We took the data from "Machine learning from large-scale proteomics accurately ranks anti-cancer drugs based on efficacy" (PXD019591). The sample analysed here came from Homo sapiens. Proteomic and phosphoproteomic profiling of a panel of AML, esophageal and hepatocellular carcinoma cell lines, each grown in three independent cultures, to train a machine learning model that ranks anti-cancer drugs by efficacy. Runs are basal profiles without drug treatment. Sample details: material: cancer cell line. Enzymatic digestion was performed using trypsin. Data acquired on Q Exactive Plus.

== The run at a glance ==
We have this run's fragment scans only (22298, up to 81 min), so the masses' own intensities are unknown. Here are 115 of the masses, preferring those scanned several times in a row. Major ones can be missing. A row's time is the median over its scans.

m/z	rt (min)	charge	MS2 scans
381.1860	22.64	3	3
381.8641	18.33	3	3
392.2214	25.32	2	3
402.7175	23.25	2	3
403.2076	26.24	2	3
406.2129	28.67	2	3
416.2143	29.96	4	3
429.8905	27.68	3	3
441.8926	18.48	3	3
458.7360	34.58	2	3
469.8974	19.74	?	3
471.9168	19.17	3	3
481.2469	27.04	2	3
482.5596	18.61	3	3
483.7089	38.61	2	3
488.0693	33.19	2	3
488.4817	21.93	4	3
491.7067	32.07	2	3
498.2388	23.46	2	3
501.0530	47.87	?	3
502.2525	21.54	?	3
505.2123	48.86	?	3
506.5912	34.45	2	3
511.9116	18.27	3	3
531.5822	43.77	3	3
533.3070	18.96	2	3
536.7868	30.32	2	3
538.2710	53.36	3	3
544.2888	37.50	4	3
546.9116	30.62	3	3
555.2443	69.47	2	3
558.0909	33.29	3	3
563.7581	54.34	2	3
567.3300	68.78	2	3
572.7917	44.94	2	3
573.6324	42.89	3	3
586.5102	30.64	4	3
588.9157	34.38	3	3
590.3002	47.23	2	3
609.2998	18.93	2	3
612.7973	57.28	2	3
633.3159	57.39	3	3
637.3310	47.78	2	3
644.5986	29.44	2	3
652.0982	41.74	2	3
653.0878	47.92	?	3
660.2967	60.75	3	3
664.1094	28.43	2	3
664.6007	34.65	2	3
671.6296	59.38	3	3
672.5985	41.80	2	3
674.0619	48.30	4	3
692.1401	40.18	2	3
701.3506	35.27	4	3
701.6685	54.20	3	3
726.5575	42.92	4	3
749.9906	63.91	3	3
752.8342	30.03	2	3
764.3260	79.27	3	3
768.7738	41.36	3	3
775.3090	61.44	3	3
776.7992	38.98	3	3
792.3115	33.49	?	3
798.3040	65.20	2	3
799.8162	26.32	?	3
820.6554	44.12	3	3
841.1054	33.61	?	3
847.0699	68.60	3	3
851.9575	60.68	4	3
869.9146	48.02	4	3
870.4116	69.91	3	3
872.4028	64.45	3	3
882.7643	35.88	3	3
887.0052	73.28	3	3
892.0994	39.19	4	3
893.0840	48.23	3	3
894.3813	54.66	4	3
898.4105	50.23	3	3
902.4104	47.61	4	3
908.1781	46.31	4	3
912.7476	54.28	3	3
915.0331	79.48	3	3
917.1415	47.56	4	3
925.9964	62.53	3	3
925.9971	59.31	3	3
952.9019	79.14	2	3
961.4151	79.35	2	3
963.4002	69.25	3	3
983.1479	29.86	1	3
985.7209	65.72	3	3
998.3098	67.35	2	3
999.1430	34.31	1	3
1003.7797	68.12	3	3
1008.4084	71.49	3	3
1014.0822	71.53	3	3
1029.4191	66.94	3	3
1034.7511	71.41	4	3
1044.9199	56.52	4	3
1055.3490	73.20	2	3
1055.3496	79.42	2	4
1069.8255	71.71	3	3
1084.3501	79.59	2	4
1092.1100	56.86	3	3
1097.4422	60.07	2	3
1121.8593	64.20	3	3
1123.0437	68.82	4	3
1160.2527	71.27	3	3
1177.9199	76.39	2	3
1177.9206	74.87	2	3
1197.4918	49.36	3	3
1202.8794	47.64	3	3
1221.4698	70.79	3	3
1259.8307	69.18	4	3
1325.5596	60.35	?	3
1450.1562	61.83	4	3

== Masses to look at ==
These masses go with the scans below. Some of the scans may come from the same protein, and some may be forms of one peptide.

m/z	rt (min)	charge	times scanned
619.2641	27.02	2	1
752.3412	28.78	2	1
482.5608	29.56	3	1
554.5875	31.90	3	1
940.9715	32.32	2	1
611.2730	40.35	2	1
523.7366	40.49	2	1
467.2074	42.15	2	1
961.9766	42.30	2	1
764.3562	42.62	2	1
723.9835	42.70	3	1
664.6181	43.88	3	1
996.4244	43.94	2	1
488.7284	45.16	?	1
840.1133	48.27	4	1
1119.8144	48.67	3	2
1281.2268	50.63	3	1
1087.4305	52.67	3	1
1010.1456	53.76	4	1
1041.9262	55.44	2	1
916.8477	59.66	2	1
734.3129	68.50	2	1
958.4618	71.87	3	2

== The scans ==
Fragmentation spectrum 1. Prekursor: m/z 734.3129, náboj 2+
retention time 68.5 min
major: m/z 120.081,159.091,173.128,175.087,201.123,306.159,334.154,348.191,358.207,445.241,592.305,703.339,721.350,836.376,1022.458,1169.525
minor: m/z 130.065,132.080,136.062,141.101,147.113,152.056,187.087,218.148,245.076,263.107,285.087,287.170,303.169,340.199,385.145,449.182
Assignment: SLFWDEFSAS[+79.9663]AK
Probability correct: 0.98
From: Autophagy-related protein 2 homolog B (ATG2B, Q96BY7)
Labelled peaks: 147.113 y1; 218.148 y2; 385.145 y3; 201.123 b2; 348.191 b3; 287.170 y3-98; 358.207 y4-98; 445.241 y5-98; 592.305 y6-98; 721.350 y7-98; 836.376 y8-98; 1022.458 y9-98; 1169.525 y10-98; 173.128 a2; 245.076 internal DE; 306.159 internal FW-28; 334.154 internal FW; 449.182 internal FWD; 120.081 immonium F; 159.091 immonium W

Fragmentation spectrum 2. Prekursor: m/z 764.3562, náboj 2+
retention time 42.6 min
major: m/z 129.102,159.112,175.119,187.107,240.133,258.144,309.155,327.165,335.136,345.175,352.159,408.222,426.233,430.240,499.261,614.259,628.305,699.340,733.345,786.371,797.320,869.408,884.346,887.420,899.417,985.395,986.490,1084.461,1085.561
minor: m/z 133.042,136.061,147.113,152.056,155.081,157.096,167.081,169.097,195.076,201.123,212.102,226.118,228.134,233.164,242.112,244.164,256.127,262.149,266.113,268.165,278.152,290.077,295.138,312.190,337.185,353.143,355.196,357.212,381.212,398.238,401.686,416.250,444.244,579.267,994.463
Assignment: SVASVVTSAES[+79.9663]PASR
Probability correct: 0.99
From: Transcriptional repressor p66-alpha (GATAD2A, Q86YP4)
Labelled peaks: 175.119 y1; 262.149 y2; 430.240 y4; 797.320 y7; 884.346 y8; 985.395 y9; 1084.461 y10; 187.107 b2; 258.144 b3; 345.175 b4; 444.244 b5; 499.261 y5-98; 628.305 y6-98; 699.340 y7-98; 786.371 y8-98; 887.420 y9-98; 986.490 y10-98; 1085.561 y11-98; 169.097 b2-18; 240.133 b3-18; 327.165 b4-18; 426.233 b5-18; 159.112 a2; 416.250 a5; 201.123 internal VT; 256.127 internal PAS; 357.212 internal VASV

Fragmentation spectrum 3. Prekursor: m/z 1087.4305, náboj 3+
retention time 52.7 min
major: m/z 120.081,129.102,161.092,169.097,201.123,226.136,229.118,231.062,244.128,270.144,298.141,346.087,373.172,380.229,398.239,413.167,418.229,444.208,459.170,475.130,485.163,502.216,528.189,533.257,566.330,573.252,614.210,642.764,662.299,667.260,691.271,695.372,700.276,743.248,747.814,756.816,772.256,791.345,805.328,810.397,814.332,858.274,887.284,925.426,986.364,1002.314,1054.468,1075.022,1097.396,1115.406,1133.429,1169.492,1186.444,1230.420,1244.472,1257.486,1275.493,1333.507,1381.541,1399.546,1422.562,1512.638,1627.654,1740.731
Assignment: KPATPAEDDEDDDIDLFGS[+79.9663]DNEEEDKEAA
Probability correct: 0.99
From: Elongation factor 1-delta (EEF1D, P29692)
Labelled peaks: 161.092 y2; 418.229 y4; 533.257 y5; 662.299 y6; 791.345 y7; 398.239 b4; 566.330 b6; 695.372 b7; 810.397 b8; 925.426 b9; 1054.468 b10; 1169.492 b11; 642.764 b12(2+); 1399.546 b13; 700.276 b13(2+); 1512.638 b14; 756.816 b14(2+); 1627.654 b15; 814.332 b15(2+); 1740.731 b16; 1275.493 y12-98; 1422.562 y13-98; 380.229 b4-18; 1381.541 b13-18; 691.271 b13-18(2+); 747.814 b14-18(2+); 805.328 b15-18(2+); 169.097 internal PA; 201.123 internal DI-28; 229.118 internal DI; 231.062 internal DD; 244.128 internal DK; 270.144 internal PAT; 298.141 internal PAE; 346.087 internal DDD; 373.172 internal EDK; 413.167 internal PAED; 444.208 internal DKEA; 459.170 internal DDDI; 475.130 internal DDED; 502.216 internal EEDK; 528.189 internal PAEDD; 120.081 immonium F

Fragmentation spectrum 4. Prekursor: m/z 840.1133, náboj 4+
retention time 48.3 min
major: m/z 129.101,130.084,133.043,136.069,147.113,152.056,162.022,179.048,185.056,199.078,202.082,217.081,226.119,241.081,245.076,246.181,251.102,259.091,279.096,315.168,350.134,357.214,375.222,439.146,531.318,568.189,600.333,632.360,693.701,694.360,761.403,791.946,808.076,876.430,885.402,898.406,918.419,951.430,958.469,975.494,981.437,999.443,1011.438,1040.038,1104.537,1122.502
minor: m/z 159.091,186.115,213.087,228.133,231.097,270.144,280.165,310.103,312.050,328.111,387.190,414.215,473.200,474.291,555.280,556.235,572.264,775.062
Assignment: SNIQENTQT[+79.9663]PTVQEESEEEEVDETGVEVK
Probability correct: 0.30
Other possibilities: SNIQENTQTPTVQEES[+79.9663]EEEEVDETGVEVK (0.25); SNIQENTQTPT[+79.9663]VQEESEEEEVDETGVEVK (0.25); SNIQENT[+79.9663]QTPTVQEESEEEEVDETGVEVK (0.05)
These differ only in where the modification sits.
From: Nascent polypeptide-associated complex subunit alpha (NACA, Q13765)
Labelled peaks for the first candidate: 147.113 y1; 246.181 y2; 375.222 y3; 474.291 y4; 531.318 y5; 632.360 y6; 761.403 y7; 876.430 y8; 975.494 y9; 1104.537 y10; 202.082 b2; 315.168 b3; 572.264 b5; 129.101 y1-18; 130.084 y1-17; 357.214 y3-18; 958.469 y9-17; 1122.502 y20-18(2+); 185.056 b2-17; 213.087 internal ET-18; 217.081 internal ES; 228.133 internal NI; 231.097 internal ET; 241.081 internal EE-18; 245.076 internal DE; 259.091 internal EE; 473.200 internal QENT; 555.280 internal PTVQE

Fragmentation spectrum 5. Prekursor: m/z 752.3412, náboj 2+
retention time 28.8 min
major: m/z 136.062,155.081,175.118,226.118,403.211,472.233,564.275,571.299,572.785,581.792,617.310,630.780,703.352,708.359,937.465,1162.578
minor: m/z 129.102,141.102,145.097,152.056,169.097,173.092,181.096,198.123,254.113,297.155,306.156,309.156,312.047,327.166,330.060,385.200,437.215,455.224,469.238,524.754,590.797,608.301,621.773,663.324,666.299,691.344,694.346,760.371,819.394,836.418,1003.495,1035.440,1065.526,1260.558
Assignment: ATAPQTQHVS[+79.9663]PMR
Probability correct: 0.99
From: Elongation factor 1-delta (EEF1D, P29692)
Labelled peaks: 175.118 y1; 306.156 y2; 403.211 y3; 1035.440 y8; 1260.558 y10; 630.780 y10(2+); 666.299 y11(2+); 173.092 b2; 469.238 b5; 385.200 y3-18; 472.233 y4-98; 571.299 y5-98; 708.359 y6-98; 836.418 y7-98; 937.465 y8-98; 1065.526 y9-98; 1162.578 y10-98; 581.792 y10-98(2+); 621.773 y10-18(2+); 617.310 y11-98(2+); 155.081 b2-18; 226.118 b3-18; 1003.495 b10-98; 145.097 a2; 703.352 p-98(2+); 141.102 internal AP-28; 169.097 internal AP; 297.155 internal APQ; 309.156 internal PQT-18; 327.166 internal PQT; 455.224 internal PQTQ

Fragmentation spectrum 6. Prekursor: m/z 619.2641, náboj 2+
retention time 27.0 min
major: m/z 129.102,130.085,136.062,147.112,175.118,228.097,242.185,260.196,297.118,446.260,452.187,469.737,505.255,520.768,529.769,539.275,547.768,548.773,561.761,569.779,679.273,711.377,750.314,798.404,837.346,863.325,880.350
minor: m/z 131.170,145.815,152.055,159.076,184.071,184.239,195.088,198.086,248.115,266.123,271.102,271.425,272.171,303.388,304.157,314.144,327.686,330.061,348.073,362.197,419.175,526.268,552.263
Assignment: no peptide assigned

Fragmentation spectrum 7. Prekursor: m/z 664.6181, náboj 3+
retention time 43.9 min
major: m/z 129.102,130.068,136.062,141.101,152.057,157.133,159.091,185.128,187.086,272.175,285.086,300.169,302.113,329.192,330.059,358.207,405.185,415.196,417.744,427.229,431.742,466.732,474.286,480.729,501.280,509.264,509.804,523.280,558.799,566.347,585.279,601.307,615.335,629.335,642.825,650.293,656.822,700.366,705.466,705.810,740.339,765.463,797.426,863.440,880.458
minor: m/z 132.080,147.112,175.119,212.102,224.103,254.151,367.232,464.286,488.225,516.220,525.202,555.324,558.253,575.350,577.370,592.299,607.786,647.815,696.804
Assignment: IWDPT[+79.9663]PSHT[+79.9663]PAGAATPGR
Probability correct: 0.99
From: Splicing factor 3B subunit 1 (SF3B1, O75533)
Labelled peaks: 175.119 y1; 329.192 y3; 501.280 y5; 629.335 y7; 700.366 y8; 797.426 y9; 558.253 y11(2+); 650.293 y13(2+); 300.169 b2; 415.196 b3; 880.458 y10-98; 509.264 y11-98(2+); 601.307 y13-98(2+); 740.339 y15-98(2+); 272.175 a2; 159.091 immonium W

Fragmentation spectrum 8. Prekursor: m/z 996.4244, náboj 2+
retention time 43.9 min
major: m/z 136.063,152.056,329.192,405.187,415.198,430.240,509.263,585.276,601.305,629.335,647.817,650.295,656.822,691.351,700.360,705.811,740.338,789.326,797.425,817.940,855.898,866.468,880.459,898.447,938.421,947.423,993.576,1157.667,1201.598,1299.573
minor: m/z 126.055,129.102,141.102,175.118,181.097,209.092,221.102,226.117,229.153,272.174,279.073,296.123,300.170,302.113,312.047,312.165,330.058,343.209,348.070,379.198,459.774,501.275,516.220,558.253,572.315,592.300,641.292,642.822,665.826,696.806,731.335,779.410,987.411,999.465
Same neutral mass as scan 7, in a different charge state and at about the same time. Shared peaks include that scan's b3, y1, y3, y5, y7, y9, y11(2+) and y13(2+).
Assignment: IWDPT[+79.9663]PSHT[+79.9663]PAGAATPGR
Probability correct: 0.99
From: Splicing factor 3B subunit 1 (SF3B1, O75533)
Labelled peaks: 175.118 y1; 329.192 y3; 430.240 y4; 501.275 y5; 572.315 y6; 629.335 y7; 797.425 y9; 558.253 y11(2+); 1299.573 y13; 650.295 y13(2+); 789.326 y15(2+); 300.170 b2; 415.198 b3; 312.165 y3-17; 779.410 y9-18; 880.459 y10-98; 509.263 y11-98(2+); 1201.598 y13-98; 601.305 y13-98(2+); 641.292 y13-18(2+); 740.338 y15-98(2+); 272.174 a2; 987.411 p-18(2+); 226.117 internal PAG; 279.073 internal PT[+79.9663]; 302.113 internal WD

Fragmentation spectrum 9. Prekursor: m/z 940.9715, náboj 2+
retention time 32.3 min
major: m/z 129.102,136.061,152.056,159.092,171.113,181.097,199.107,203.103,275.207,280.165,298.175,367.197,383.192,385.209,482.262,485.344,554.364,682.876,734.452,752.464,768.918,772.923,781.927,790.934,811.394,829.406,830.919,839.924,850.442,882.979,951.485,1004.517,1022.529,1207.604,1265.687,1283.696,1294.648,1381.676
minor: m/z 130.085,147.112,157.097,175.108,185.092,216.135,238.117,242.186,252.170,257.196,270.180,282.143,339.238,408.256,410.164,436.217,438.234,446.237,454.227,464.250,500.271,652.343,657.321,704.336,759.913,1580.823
Assignment: TTPTVSSGQATPTS[+79.9663]PIKK
Probability correct: 0.99
From: Protein phosphatase 1 regulatory subunit 12A (PPP1R12A, O14974)
Labelled peaks: 147.112 y1; 275.207 y2; 485.344 y4; 652.343 y5; 850.442 y7; 951.485 y8; 1022.529 y9; 1207.604 y11; 1294.648 y12; 1381.676 y13; 839.924 y16(2+); 203.103 b2; 500.271 b5; 129.102 y1-18; 130.085 y1-17; 257.196 y2-18; 554.364 y5-98; 752.464 y7-98; 1004.517 y9-18; 1283.696 y13-98; 790.934 y16-98(2+); 830.919 y16-18(2+); 185.092 b2-18; 282.143 b3-18; 383.192 b4-18; 482.262 b5-18; 175.108 a2; 171.113 internal TP-28; 181.097 internal TP-18; 199.107 internal TP; 242.186 internal IK; 280.165 internal PTV-18; 298.175 internal PTV; 339.238 internal PIK; 385.209 internal PTVS; 704.336 internal PTS[+79.9663]PIK

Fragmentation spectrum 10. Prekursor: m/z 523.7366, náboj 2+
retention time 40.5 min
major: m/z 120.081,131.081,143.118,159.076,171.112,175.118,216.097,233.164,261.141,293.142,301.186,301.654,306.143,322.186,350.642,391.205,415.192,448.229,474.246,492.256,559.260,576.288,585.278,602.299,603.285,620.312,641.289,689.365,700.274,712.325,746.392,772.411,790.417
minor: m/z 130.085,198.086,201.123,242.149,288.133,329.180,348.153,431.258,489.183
Assignment: SAGIQTS[+79.9663]FR
Probability correct: 0.99
From: Probable ATP-dependent RNA helicase DDX5 (DDX5, P17844)
Labelled peaks: 175.118 y1; 322.186 y2; 489.183 y3; 159.076 b2; 216.097 b3; 329.180 b4; 391.205 y3-98; 492.256 y4-98; 620.312 y5-98; 700.274 y5-18; 350.642 y5-18(2+); 790.417 y7-98; 198.086 b3-18; 131.081 a2; 301.186 a4; 143.118 internal GI-28; 171.112 internal GI; 242.149 internal IQ; 120.081 immonium F

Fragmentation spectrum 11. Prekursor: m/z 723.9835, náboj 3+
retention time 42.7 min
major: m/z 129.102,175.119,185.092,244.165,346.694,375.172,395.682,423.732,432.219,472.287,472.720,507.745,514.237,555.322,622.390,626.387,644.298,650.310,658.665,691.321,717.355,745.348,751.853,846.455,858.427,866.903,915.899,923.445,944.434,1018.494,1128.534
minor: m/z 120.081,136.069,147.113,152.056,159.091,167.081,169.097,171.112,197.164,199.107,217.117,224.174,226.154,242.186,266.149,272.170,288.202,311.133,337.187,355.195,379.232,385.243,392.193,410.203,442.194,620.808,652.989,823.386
Assignment: KLSSWDQAET[+79.9663]PGHT[+79.9663]PSLR
Probability correct: 0.90
From: Splicing factor 3B subunit 1 (SF3B1, O75533)
Labelled peaks: 175.119 y1; 288.202 y2; 472.287 y4; 395.682 y6(2+); 944.434 y8; 472.720 y8(2+); 242.186 b2; 717.355 b6; 555.322 y5-98; 346.694 y6-98(2+); 846.455 y8-98; 423.732 y8-98(2+); 915.899 y16-98(2+); 224.174 b2-18; 1128.534 b10-98; 691.321 p-98(3+); 167.081 internal PS-18; 185.092 internal PS; 159.091 immonium W

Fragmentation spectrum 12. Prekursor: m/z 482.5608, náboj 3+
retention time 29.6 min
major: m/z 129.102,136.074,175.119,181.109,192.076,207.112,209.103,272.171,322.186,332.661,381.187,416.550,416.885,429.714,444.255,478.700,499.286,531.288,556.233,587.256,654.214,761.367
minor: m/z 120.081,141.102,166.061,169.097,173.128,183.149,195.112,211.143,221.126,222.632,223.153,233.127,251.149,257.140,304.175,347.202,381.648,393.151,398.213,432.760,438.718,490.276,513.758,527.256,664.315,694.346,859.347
Assignment: AHIPAPPHEGS[+79.9663]PR
Probability correct: 0.99
From: Zinc finger protein with KRAB and SCAN domains 1 (ZKSCAN1, P17029)
Labelled peaks: 175.119 y1; 272.171 y2; 381.648 y6(2+); 859.347 y7; 478.700 y8(2+); 209.103 b2; 322.186 b3; 490.276 b5; 398.213 y4-98; 527.256 y5-98; 664.315 y6-98; 332.661 y6-98(2+); 761.367 y7-98; 381.187 y7-98(2+); 429.714 y8-98(2+); 513.758 y10-98(2+); 304.175 b3-18; 181.109 a2; 141.102 internal PA-28; 169.097 internal PA; 183.149 internal IP-28; 195.112 internal PP; 211.143 internal IP; 223.153 internal HI-28; 251.149 internal HI

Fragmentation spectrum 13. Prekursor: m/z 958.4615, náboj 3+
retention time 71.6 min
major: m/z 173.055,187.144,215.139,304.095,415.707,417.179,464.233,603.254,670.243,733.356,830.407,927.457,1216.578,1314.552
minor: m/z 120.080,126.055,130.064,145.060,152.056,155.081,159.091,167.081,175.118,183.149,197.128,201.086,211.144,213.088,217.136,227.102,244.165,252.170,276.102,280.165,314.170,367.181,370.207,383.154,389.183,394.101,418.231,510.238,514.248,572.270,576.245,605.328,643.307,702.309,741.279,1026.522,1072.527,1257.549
Assignment: EAEALLQSMGLTPES[+79.9663]PIVPPPMSPSSK
Probability correct: 0.50
Other possibilities: EAEALLQSMGLT[+79.9663]PESPIVPPPMSPSSK (0.35); EAEALLQS[+79.9663]MGLTPESPIVPPPMSPSSK (0.05)
These differ only in where the modification sits.
From: Isoform 2B of Cytoplasmic dynein 1 intermediate chain 2 (DYNC1I2, Q13409-2)
Labelled peaks for the first candidate: 418.231 y4; 733.356 y7; 367.181 y7(2+); 830.407 y8; 415.707 y8(2+); 927.457 y9; 464.233 y9(2+); 1026.522 y10; 201.086 b2; 514.248 b5; 383.154 b4-18; 276.102 internal SMG; 314.170 internal EAL; 389.183 internal SMGL; 394.101 internal PES[+79.9663]; 510.238 internal PPPMS

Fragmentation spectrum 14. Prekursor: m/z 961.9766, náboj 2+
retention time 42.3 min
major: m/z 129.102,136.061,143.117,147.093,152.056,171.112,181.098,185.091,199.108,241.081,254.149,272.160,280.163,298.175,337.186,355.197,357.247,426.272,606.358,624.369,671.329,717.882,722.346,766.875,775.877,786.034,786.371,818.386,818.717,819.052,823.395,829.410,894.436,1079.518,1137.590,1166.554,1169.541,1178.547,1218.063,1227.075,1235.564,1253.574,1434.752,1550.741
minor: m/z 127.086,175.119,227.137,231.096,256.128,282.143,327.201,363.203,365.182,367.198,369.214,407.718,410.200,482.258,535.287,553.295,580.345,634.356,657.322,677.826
Assignment: AVTTPTVSSGQATPTS[+79.9663]PIK
Probability correct: 0.95
From: Protein phosphatase 1 regulatory subunit 12A (PPP1R12A, O14974)
Labelled peaks: 357.247 y3; 722.346 y6; 823.395 y7; 894.436 y8; 1079.518 y10; 1253.574 y12; 1550.741 y15; 775.877 y15(2+); 171.112 b2; 272.160 b3; 129.102 y1-18; 426.272 y4-98; 624.369 y6-98; 1235.564 y12-18; 766.875 y15-18(2+); 254.149 b3-18; 355.197 b4-18; 553.295 b6-18; 143.117 a2; 181.098 internal TP-18; 199.108 internal TP; 280.163 internal PTV-18; 298.175 internal PTV

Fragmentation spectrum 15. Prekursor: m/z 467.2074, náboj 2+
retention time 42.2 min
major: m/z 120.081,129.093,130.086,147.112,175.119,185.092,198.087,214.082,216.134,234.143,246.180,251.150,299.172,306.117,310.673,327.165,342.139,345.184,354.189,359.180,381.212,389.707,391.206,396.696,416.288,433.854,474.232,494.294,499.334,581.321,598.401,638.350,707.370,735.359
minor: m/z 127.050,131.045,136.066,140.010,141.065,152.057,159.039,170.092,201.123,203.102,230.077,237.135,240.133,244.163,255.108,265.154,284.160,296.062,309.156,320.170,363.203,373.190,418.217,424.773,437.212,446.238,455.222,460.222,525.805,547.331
Assignment: GAS[+79.9663]GSIFSK
Probability correct: 0.99
From: Serine/threonine-protein kinase MARK2 (MARK2, Q7KZI7)
Labelled peaks: 147.112 y1; 234.143 y2; 381.212 y3; 494.294 y4; 581.321 y5; 638.350 y6; 296.062 b3; 130.086 y1-17; 216.134 y2-18; 363.203 y3-18; 310.673 y6-18(2+); 707.370 y7-98; 354.189 y7-98(2+); 389.707 y8-98(2+); 198.087 b3-98; 255.108 b4-98; 342.139 b5-98; 455.222 b6-98; 418.217 p-98(2+); 201.123 internal SI; 120.081 immonium F

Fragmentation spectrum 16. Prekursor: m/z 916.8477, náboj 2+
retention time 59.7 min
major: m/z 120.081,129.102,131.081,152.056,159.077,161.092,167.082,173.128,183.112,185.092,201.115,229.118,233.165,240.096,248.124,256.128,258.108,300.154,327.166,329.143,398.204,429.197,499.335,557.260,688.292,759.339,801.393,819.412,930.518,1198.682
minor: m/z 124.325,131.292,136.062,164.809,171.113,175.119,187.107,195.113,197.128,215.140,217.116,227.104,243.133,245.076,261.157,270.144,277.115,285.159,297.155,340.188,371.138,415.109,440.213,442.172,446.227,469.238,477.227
Assignment: unidentified

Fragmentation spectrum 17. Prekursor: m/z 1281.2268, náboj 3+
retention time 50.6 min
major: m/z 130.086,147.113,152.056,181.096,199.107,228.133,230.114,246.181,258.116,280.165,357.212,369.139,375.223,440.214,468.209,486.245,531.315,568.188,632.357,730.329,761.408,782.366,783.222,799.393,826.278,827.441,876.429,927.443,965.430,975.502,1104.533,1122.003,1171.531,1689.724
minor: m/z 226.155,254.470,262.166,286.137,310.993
Assignment: QGEAVSNIQENTQTPTVQEES[+79.9663]EEEEVDETGVEVK
Probability correct: 0.55
Other possibilities: QGEAVSNIQENTQT[+79.9663]PTVQEESEEEEVDETGVEVK (0.25); QGEAVSNIQENTQTPT[+79.9663]VQEESEEEEVDETGVEVK (0.05)
These differ only in where the modification sits.
From: Nascent polypeptide-associated complex subunit alpha (NACA, Q13765)
Labelled peaks for the first candidate: 147.113 y1; 246.181 y2; 375.223 y3; 531.315 y5; 632.357 y6; 761.408 y7; 876.429 y8; 975.502 y9; 1104.533 y10; 799.393 b8; 927.443 b9; 130.086 y1-17; 357.212 y3-18; 1689.724 y15-98; 369.139 b4-17; 468.209 b5-17; 782.366 b8-17; 181.096 internal TP-18; 199.107 internal TP; 228.133 internal NI; 230.114 internal TQ; 286.137 internal GVE

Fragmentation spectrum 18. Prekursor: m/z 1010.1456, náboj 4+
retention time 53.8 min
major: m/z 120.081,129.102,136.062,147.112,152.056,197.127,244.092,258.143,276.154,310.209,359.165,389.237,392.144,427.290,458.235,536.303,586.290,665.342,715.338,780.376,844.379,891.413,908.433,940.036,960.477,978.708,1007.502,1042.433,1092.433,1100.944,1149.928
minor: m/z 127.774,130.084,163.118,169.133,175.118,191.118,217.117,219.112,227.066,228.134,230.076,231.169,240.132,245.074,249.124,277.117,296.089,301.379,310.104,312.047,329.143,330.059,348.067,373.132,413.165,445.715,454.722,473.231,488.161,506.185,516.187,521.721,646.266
Assignment: RSDVQEES[+79.9663]EGSDTDDNKDS[+79.9663]AAFEDNEVQDEFLEK
Probability correct: 0.40
Other possibilities: RSDVQEES[+79.9663]EGS[+79.9663]DTDDNKDSAAFEDNEVQDEFLEK (0.30); RSDVQEES[+79.9663]EGSDT[+79.9663]DDNKDSAAFEDNEVQDEFLEK (0.15)
These differ only in where the modification sits.
From: Tyrosine-protein kinase BAZ1B (BAZ1B, Q9UIG0)
Labelled peaks for the first candidate: 147.112 y1; 276.154 y2; 389.237 y3; 536.303 y4; 665.342 y5; 780.376 y6; 908.433 y7; 454.722 y7(2+); 1007.502 y8; 359.165 b3; 458.235 b4; 586.290 b5; 715.338 b6; 844.379 b7; 506.185 b8(2+); 129.102 y1-18; 130.084 y1-17; 258.143 y2-18; 891.413 y7-17; 445.715 y7-18(2+); 1042.433 b9-98; 521.721 b9-98(2+); 1149.928 b21-98(2+); 191.118 internal AF-28; 219.112 internal AF; 227.066 internal ED-18; 228.134 internal VQ; 230.076 internal DN; 244.092 internal NE; 245.074 internal ED; 249.124 internal FE-28; 277.117 internal FE; 373.132 internal QDE; 392.144 internal FED; 488.161 internal EDNE; 120.081 immonium F

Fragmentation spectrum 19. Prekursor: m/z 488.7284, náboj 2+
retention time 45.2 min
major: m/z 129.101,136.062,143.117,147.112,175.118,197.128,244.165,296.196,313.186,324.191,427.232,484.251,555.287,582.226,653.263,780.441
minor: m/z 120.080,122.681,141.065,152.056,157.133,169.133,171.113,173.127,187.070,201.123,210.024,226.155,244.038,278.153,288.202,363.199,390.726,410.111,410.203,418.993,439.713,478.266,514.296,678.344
Assignment: [-17.0265]-QLVAGNS[+79.9663]PK
Probability correct: 0.99
From: Ribosomal RNA processing protein 36 homolog (RRP36, Q96EU6)
Labelled peaks: 147.112 y1; 244.165 y2; 582.226 y5; 653.263 y6; 324.191 b3; 129.101 y1-18; 226.155 y2-18; 313.186 y3-98; 427.232 y4-98; 484.251 y5-98; 555.287 y6-98; 197.128 a2; 296.196 a3; 143.117 internal VA-28; 171.113 internal VA

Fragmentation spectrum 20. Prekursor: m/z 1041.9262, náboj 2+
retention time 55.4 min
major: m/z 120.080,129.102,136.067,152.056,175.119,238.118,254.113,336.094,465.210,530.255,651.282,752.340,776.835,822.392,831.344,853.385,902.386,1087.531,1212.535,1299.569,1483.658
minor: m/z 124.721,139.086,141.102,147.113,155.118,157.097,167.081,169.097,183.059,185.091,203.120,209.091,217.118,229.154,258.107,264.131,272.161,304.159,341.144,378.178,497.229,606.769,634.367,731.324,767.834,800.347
Assignment: YTPAS[+79.9663]PSSPDFTTWSC[+57.0215]AK
Probability correct: 0.90
Other possibilities: YT[+79.9663]PASPSSPDFTTWSC[+57.0215]AK (0.10)
These differ only in where the modification sits.
From: Calpain-15 (CAPN15, O75808)
Labelled peaks for the first candidate: 147.113 y1; 378.178 y3; 465.210 y4; 651.282 y5; 752.340 y6; 853.385 y7; 1212.535 y10; 606.769 y10(2+); 1299.569 y11; 1483.658 y13; 129.102 y1-18; 776.835 y14-98(2+); 141.102 internal PA-28; 157.097 internal PS-28; 167.081 internal PS-18; 169.097 internal PA; 185.091 internal PS; 336.094 internal PAS[+79.9663]; 120.080 immonium F

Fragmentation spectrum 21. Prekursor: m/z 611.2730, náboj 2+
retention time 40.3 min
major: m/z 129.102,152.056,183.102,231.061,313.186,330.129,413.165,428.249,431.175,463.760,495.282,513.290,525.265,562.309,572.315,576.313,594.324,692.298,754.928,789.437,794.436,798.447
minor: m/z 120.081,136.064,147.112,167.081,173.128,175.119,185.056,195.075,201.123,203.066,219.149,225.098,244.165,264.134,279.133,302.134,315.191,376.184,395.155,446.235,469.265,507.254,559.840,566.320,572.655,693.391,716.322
Assignment: DDVTVPS[+79.9663]PPSK
Probability correct: 0.98
From: RNA N(6)-adenosine-methyltransferase METTL16 (METTL16, Q86W50)
Labelled peaks: 147.112 y1; 428.249 y4; 692.298 y6; 231.061 b2; 330.129 b3; 431.175 b4; 129.102 y1-18; 313.186 y3-18; 594.324 y6-98; 693.391 y7-98; 794.436 y8-98; 413.165 b4-18; 203.066 a2; 302.134 a3; 173.128 internal VT-28; 201.123 internal VT

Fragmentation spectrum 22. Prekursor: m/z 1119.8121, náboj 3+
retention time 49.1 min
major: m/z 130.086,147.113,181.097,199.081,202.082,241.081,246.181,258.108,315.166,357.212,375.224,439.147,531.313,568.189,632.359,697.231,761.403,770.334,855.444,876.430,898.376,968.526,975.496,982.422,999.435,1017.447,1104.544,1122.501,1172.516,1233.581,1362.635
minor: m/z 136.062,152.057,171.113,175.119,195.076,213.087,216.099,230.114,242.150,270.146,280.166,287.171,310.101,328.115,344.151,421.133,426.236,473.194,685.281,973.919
Assignment: SNIQENTQTPTVQEES[+79.9663]EEEEVDETGVEVK
Probability correct: 0.85
Other possibilities: SNIQENTQTPT[+79.9663]VQEESEEEEVDETGVEVK (0.10)
These differ only in where the modification sits.
From: Nascent polypeptide-associated complex subunit alpha (NACA, Q13765)
Labelled peaks for the first candidate: 147.113 y1; 246.181 y2; 375.224 y3; 531.313 y5; 632.359 y6; 761.403 y7; 876.430 y8; 975.496 y9; 1104.544 y10; 1233.581 y11; 1362.635 y12; 202.082 b2; 315.166 b3; 130.086 y1-17; 357.212 y3-18; 973.919 y17-98(2+); 1122.501 y20-98(2+); 770.334 b7-17; 999.435 b9-17; 287.171 a3; 216.099 internal NT; 230.114 internal TQ; 242.150 internal IQ; 258.108 internal QE; 426.236 internal PTVQ

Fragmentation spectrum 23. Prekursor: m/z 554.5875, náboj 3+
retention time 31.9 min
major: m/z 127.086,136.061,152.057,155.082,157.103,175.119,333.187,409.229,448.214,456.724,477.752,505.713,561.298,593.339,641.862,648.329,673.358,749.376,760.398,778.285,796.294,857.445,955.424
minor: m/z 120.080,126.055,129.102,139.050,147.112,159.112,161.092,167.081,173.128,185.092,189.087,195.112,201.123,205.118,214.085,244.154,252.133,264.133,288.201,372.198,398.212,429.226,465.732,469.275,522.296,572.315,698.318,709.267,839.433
Assignment: S[+79.9663]RTASGSSVTSLDGTR
Probability correct: 0.35
Other possibilities: SRTAS[+79.9663]GSSVTSLDGTR (0.25); SRT[+79.9663]ASGSSVTSLDGTR (0.20); SRTASGS[+79.9663]SVTSLDGTR (0.05)
These differ only in where the modification sits.
From: Protein NDRG1 (NDRG1, Q92597)
Labelled peaks for the first candidate: 175.119 y1; 333.187 y3; 448.214 y4; 561.298 y5; 648.329 y6; 749.376 y7; 398.212 b4-98; 709.267 b7-18; 796.294 b8-18

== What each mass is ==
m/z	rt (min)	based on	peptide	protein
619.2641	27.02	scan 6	unknown	-
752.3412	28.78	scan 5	ATAPQTQHVS[+79.9663]PMR	EEF1D
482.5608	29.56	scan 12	AHIPAPPHEGS[+79.9663]PR	ZKSCAN1
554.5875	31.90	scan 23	S[+79.9663]RTASGSSVTSLDGTR (site uncertain)	NDRG1
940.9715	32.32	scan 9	TTPTVSSGQATPTS[+79.9663]PIKK	PPP1R12A
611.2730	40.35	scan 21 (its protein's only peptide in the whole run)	DDVTVPS[+79.9663]PPSK	METTL16 (rests on one peptide)
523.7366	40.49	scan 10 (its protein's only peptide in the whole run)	SAGIQTS[+79.9663]FR	DDX5 (rests on one peptide)
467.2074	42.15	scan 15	GAS[+79.9663]GSIFSK	MARK2
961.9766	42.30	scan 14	AVTTPTVSSGQATPTS[+79.9663]PIK	PPP1R12A
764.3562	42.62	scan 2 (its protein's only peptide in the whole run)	SVASVVTSAES[+79.9663]PASR	GATAD2A (rests on one peptide)
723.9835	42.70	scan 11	KLSSWDQAET[+79.9663]PGHT[+79.9663]PSLR	SF3B1
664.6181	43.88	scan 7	IWDPT[+79.9663]PSHT[+79.9663]PAGAATPGR	SF3B1
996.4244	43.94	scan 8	IWDPT[+79.9663]PSHT[+79.9663]PAGAATPGR	SF3B1
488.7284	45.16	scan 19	[-17.0265]-QLVAGNS[+79.9663]PK	RRP36
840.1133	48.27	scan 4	SNIQENTQT[+79.9663]PTVQEESEEEEVDETGVEVK (site uncertain)	NACA
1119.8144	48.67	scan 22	SNIQENTQTPTVQEES[+79.9663]EEEEVDETGVEVK (site uncertain)	NACA
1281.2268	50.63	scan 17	QGEAVSNIQENTQTPTVQEES[+79.9663]EEEEVDETGVEVK (site uncertain)	NACA
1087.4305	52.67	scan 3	KPATPAEDDEDDDIDLFGS[+79.9663]DNEEEDKEAA	EEF1D
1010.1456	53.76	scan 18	RSDVQEES[+79.9663]EGSDTDDNKDS[+79.9663]AAFEDNEVQDEFLEK (site uncertain)	BAZ1B
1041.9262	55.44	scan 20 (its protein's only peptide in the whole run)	YTPAS[+79.9663]PSSPDFTTWSC[+57.0215]AK (site uncertain)	CAPN15 (rests on one peptide)
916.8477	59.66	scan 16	unknown	-
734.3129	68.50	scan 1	SLFWDEFSAS[+79.9663]AK	ATG2B
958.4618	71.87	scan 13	EAEALLQSMGLTPES[+79.9663]PIVPPPMSPSSK (site uncertain)	DYNC1I2

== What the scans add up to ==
- Scans 3 and 5: 2 peptides of Elongation factor 1-delta (EEF1D, P29692). These scans cover residues 124-136 and 144-172 of its 281 residues.
- Scans 4, 17 and 22: 2 peptides of Nascent polypeptide-associated complex subunit alpha (NACA, Q13765). These scans cover residues 146-179 of its 215 residues.
- Scans 7, 8 and 11: 2 peptides of Splicing factor 3B subunit 1 (SF3B1, O75533). These scans cover residues 214-231 and 253-270 of its 1304 residues.
- Scans 9 and 14: 2 peptides of Protein phosphatase 1 regulatory subunit 12A (PPP1R12A, O14974). These scans cover residues 394-413 of its 1030 residues.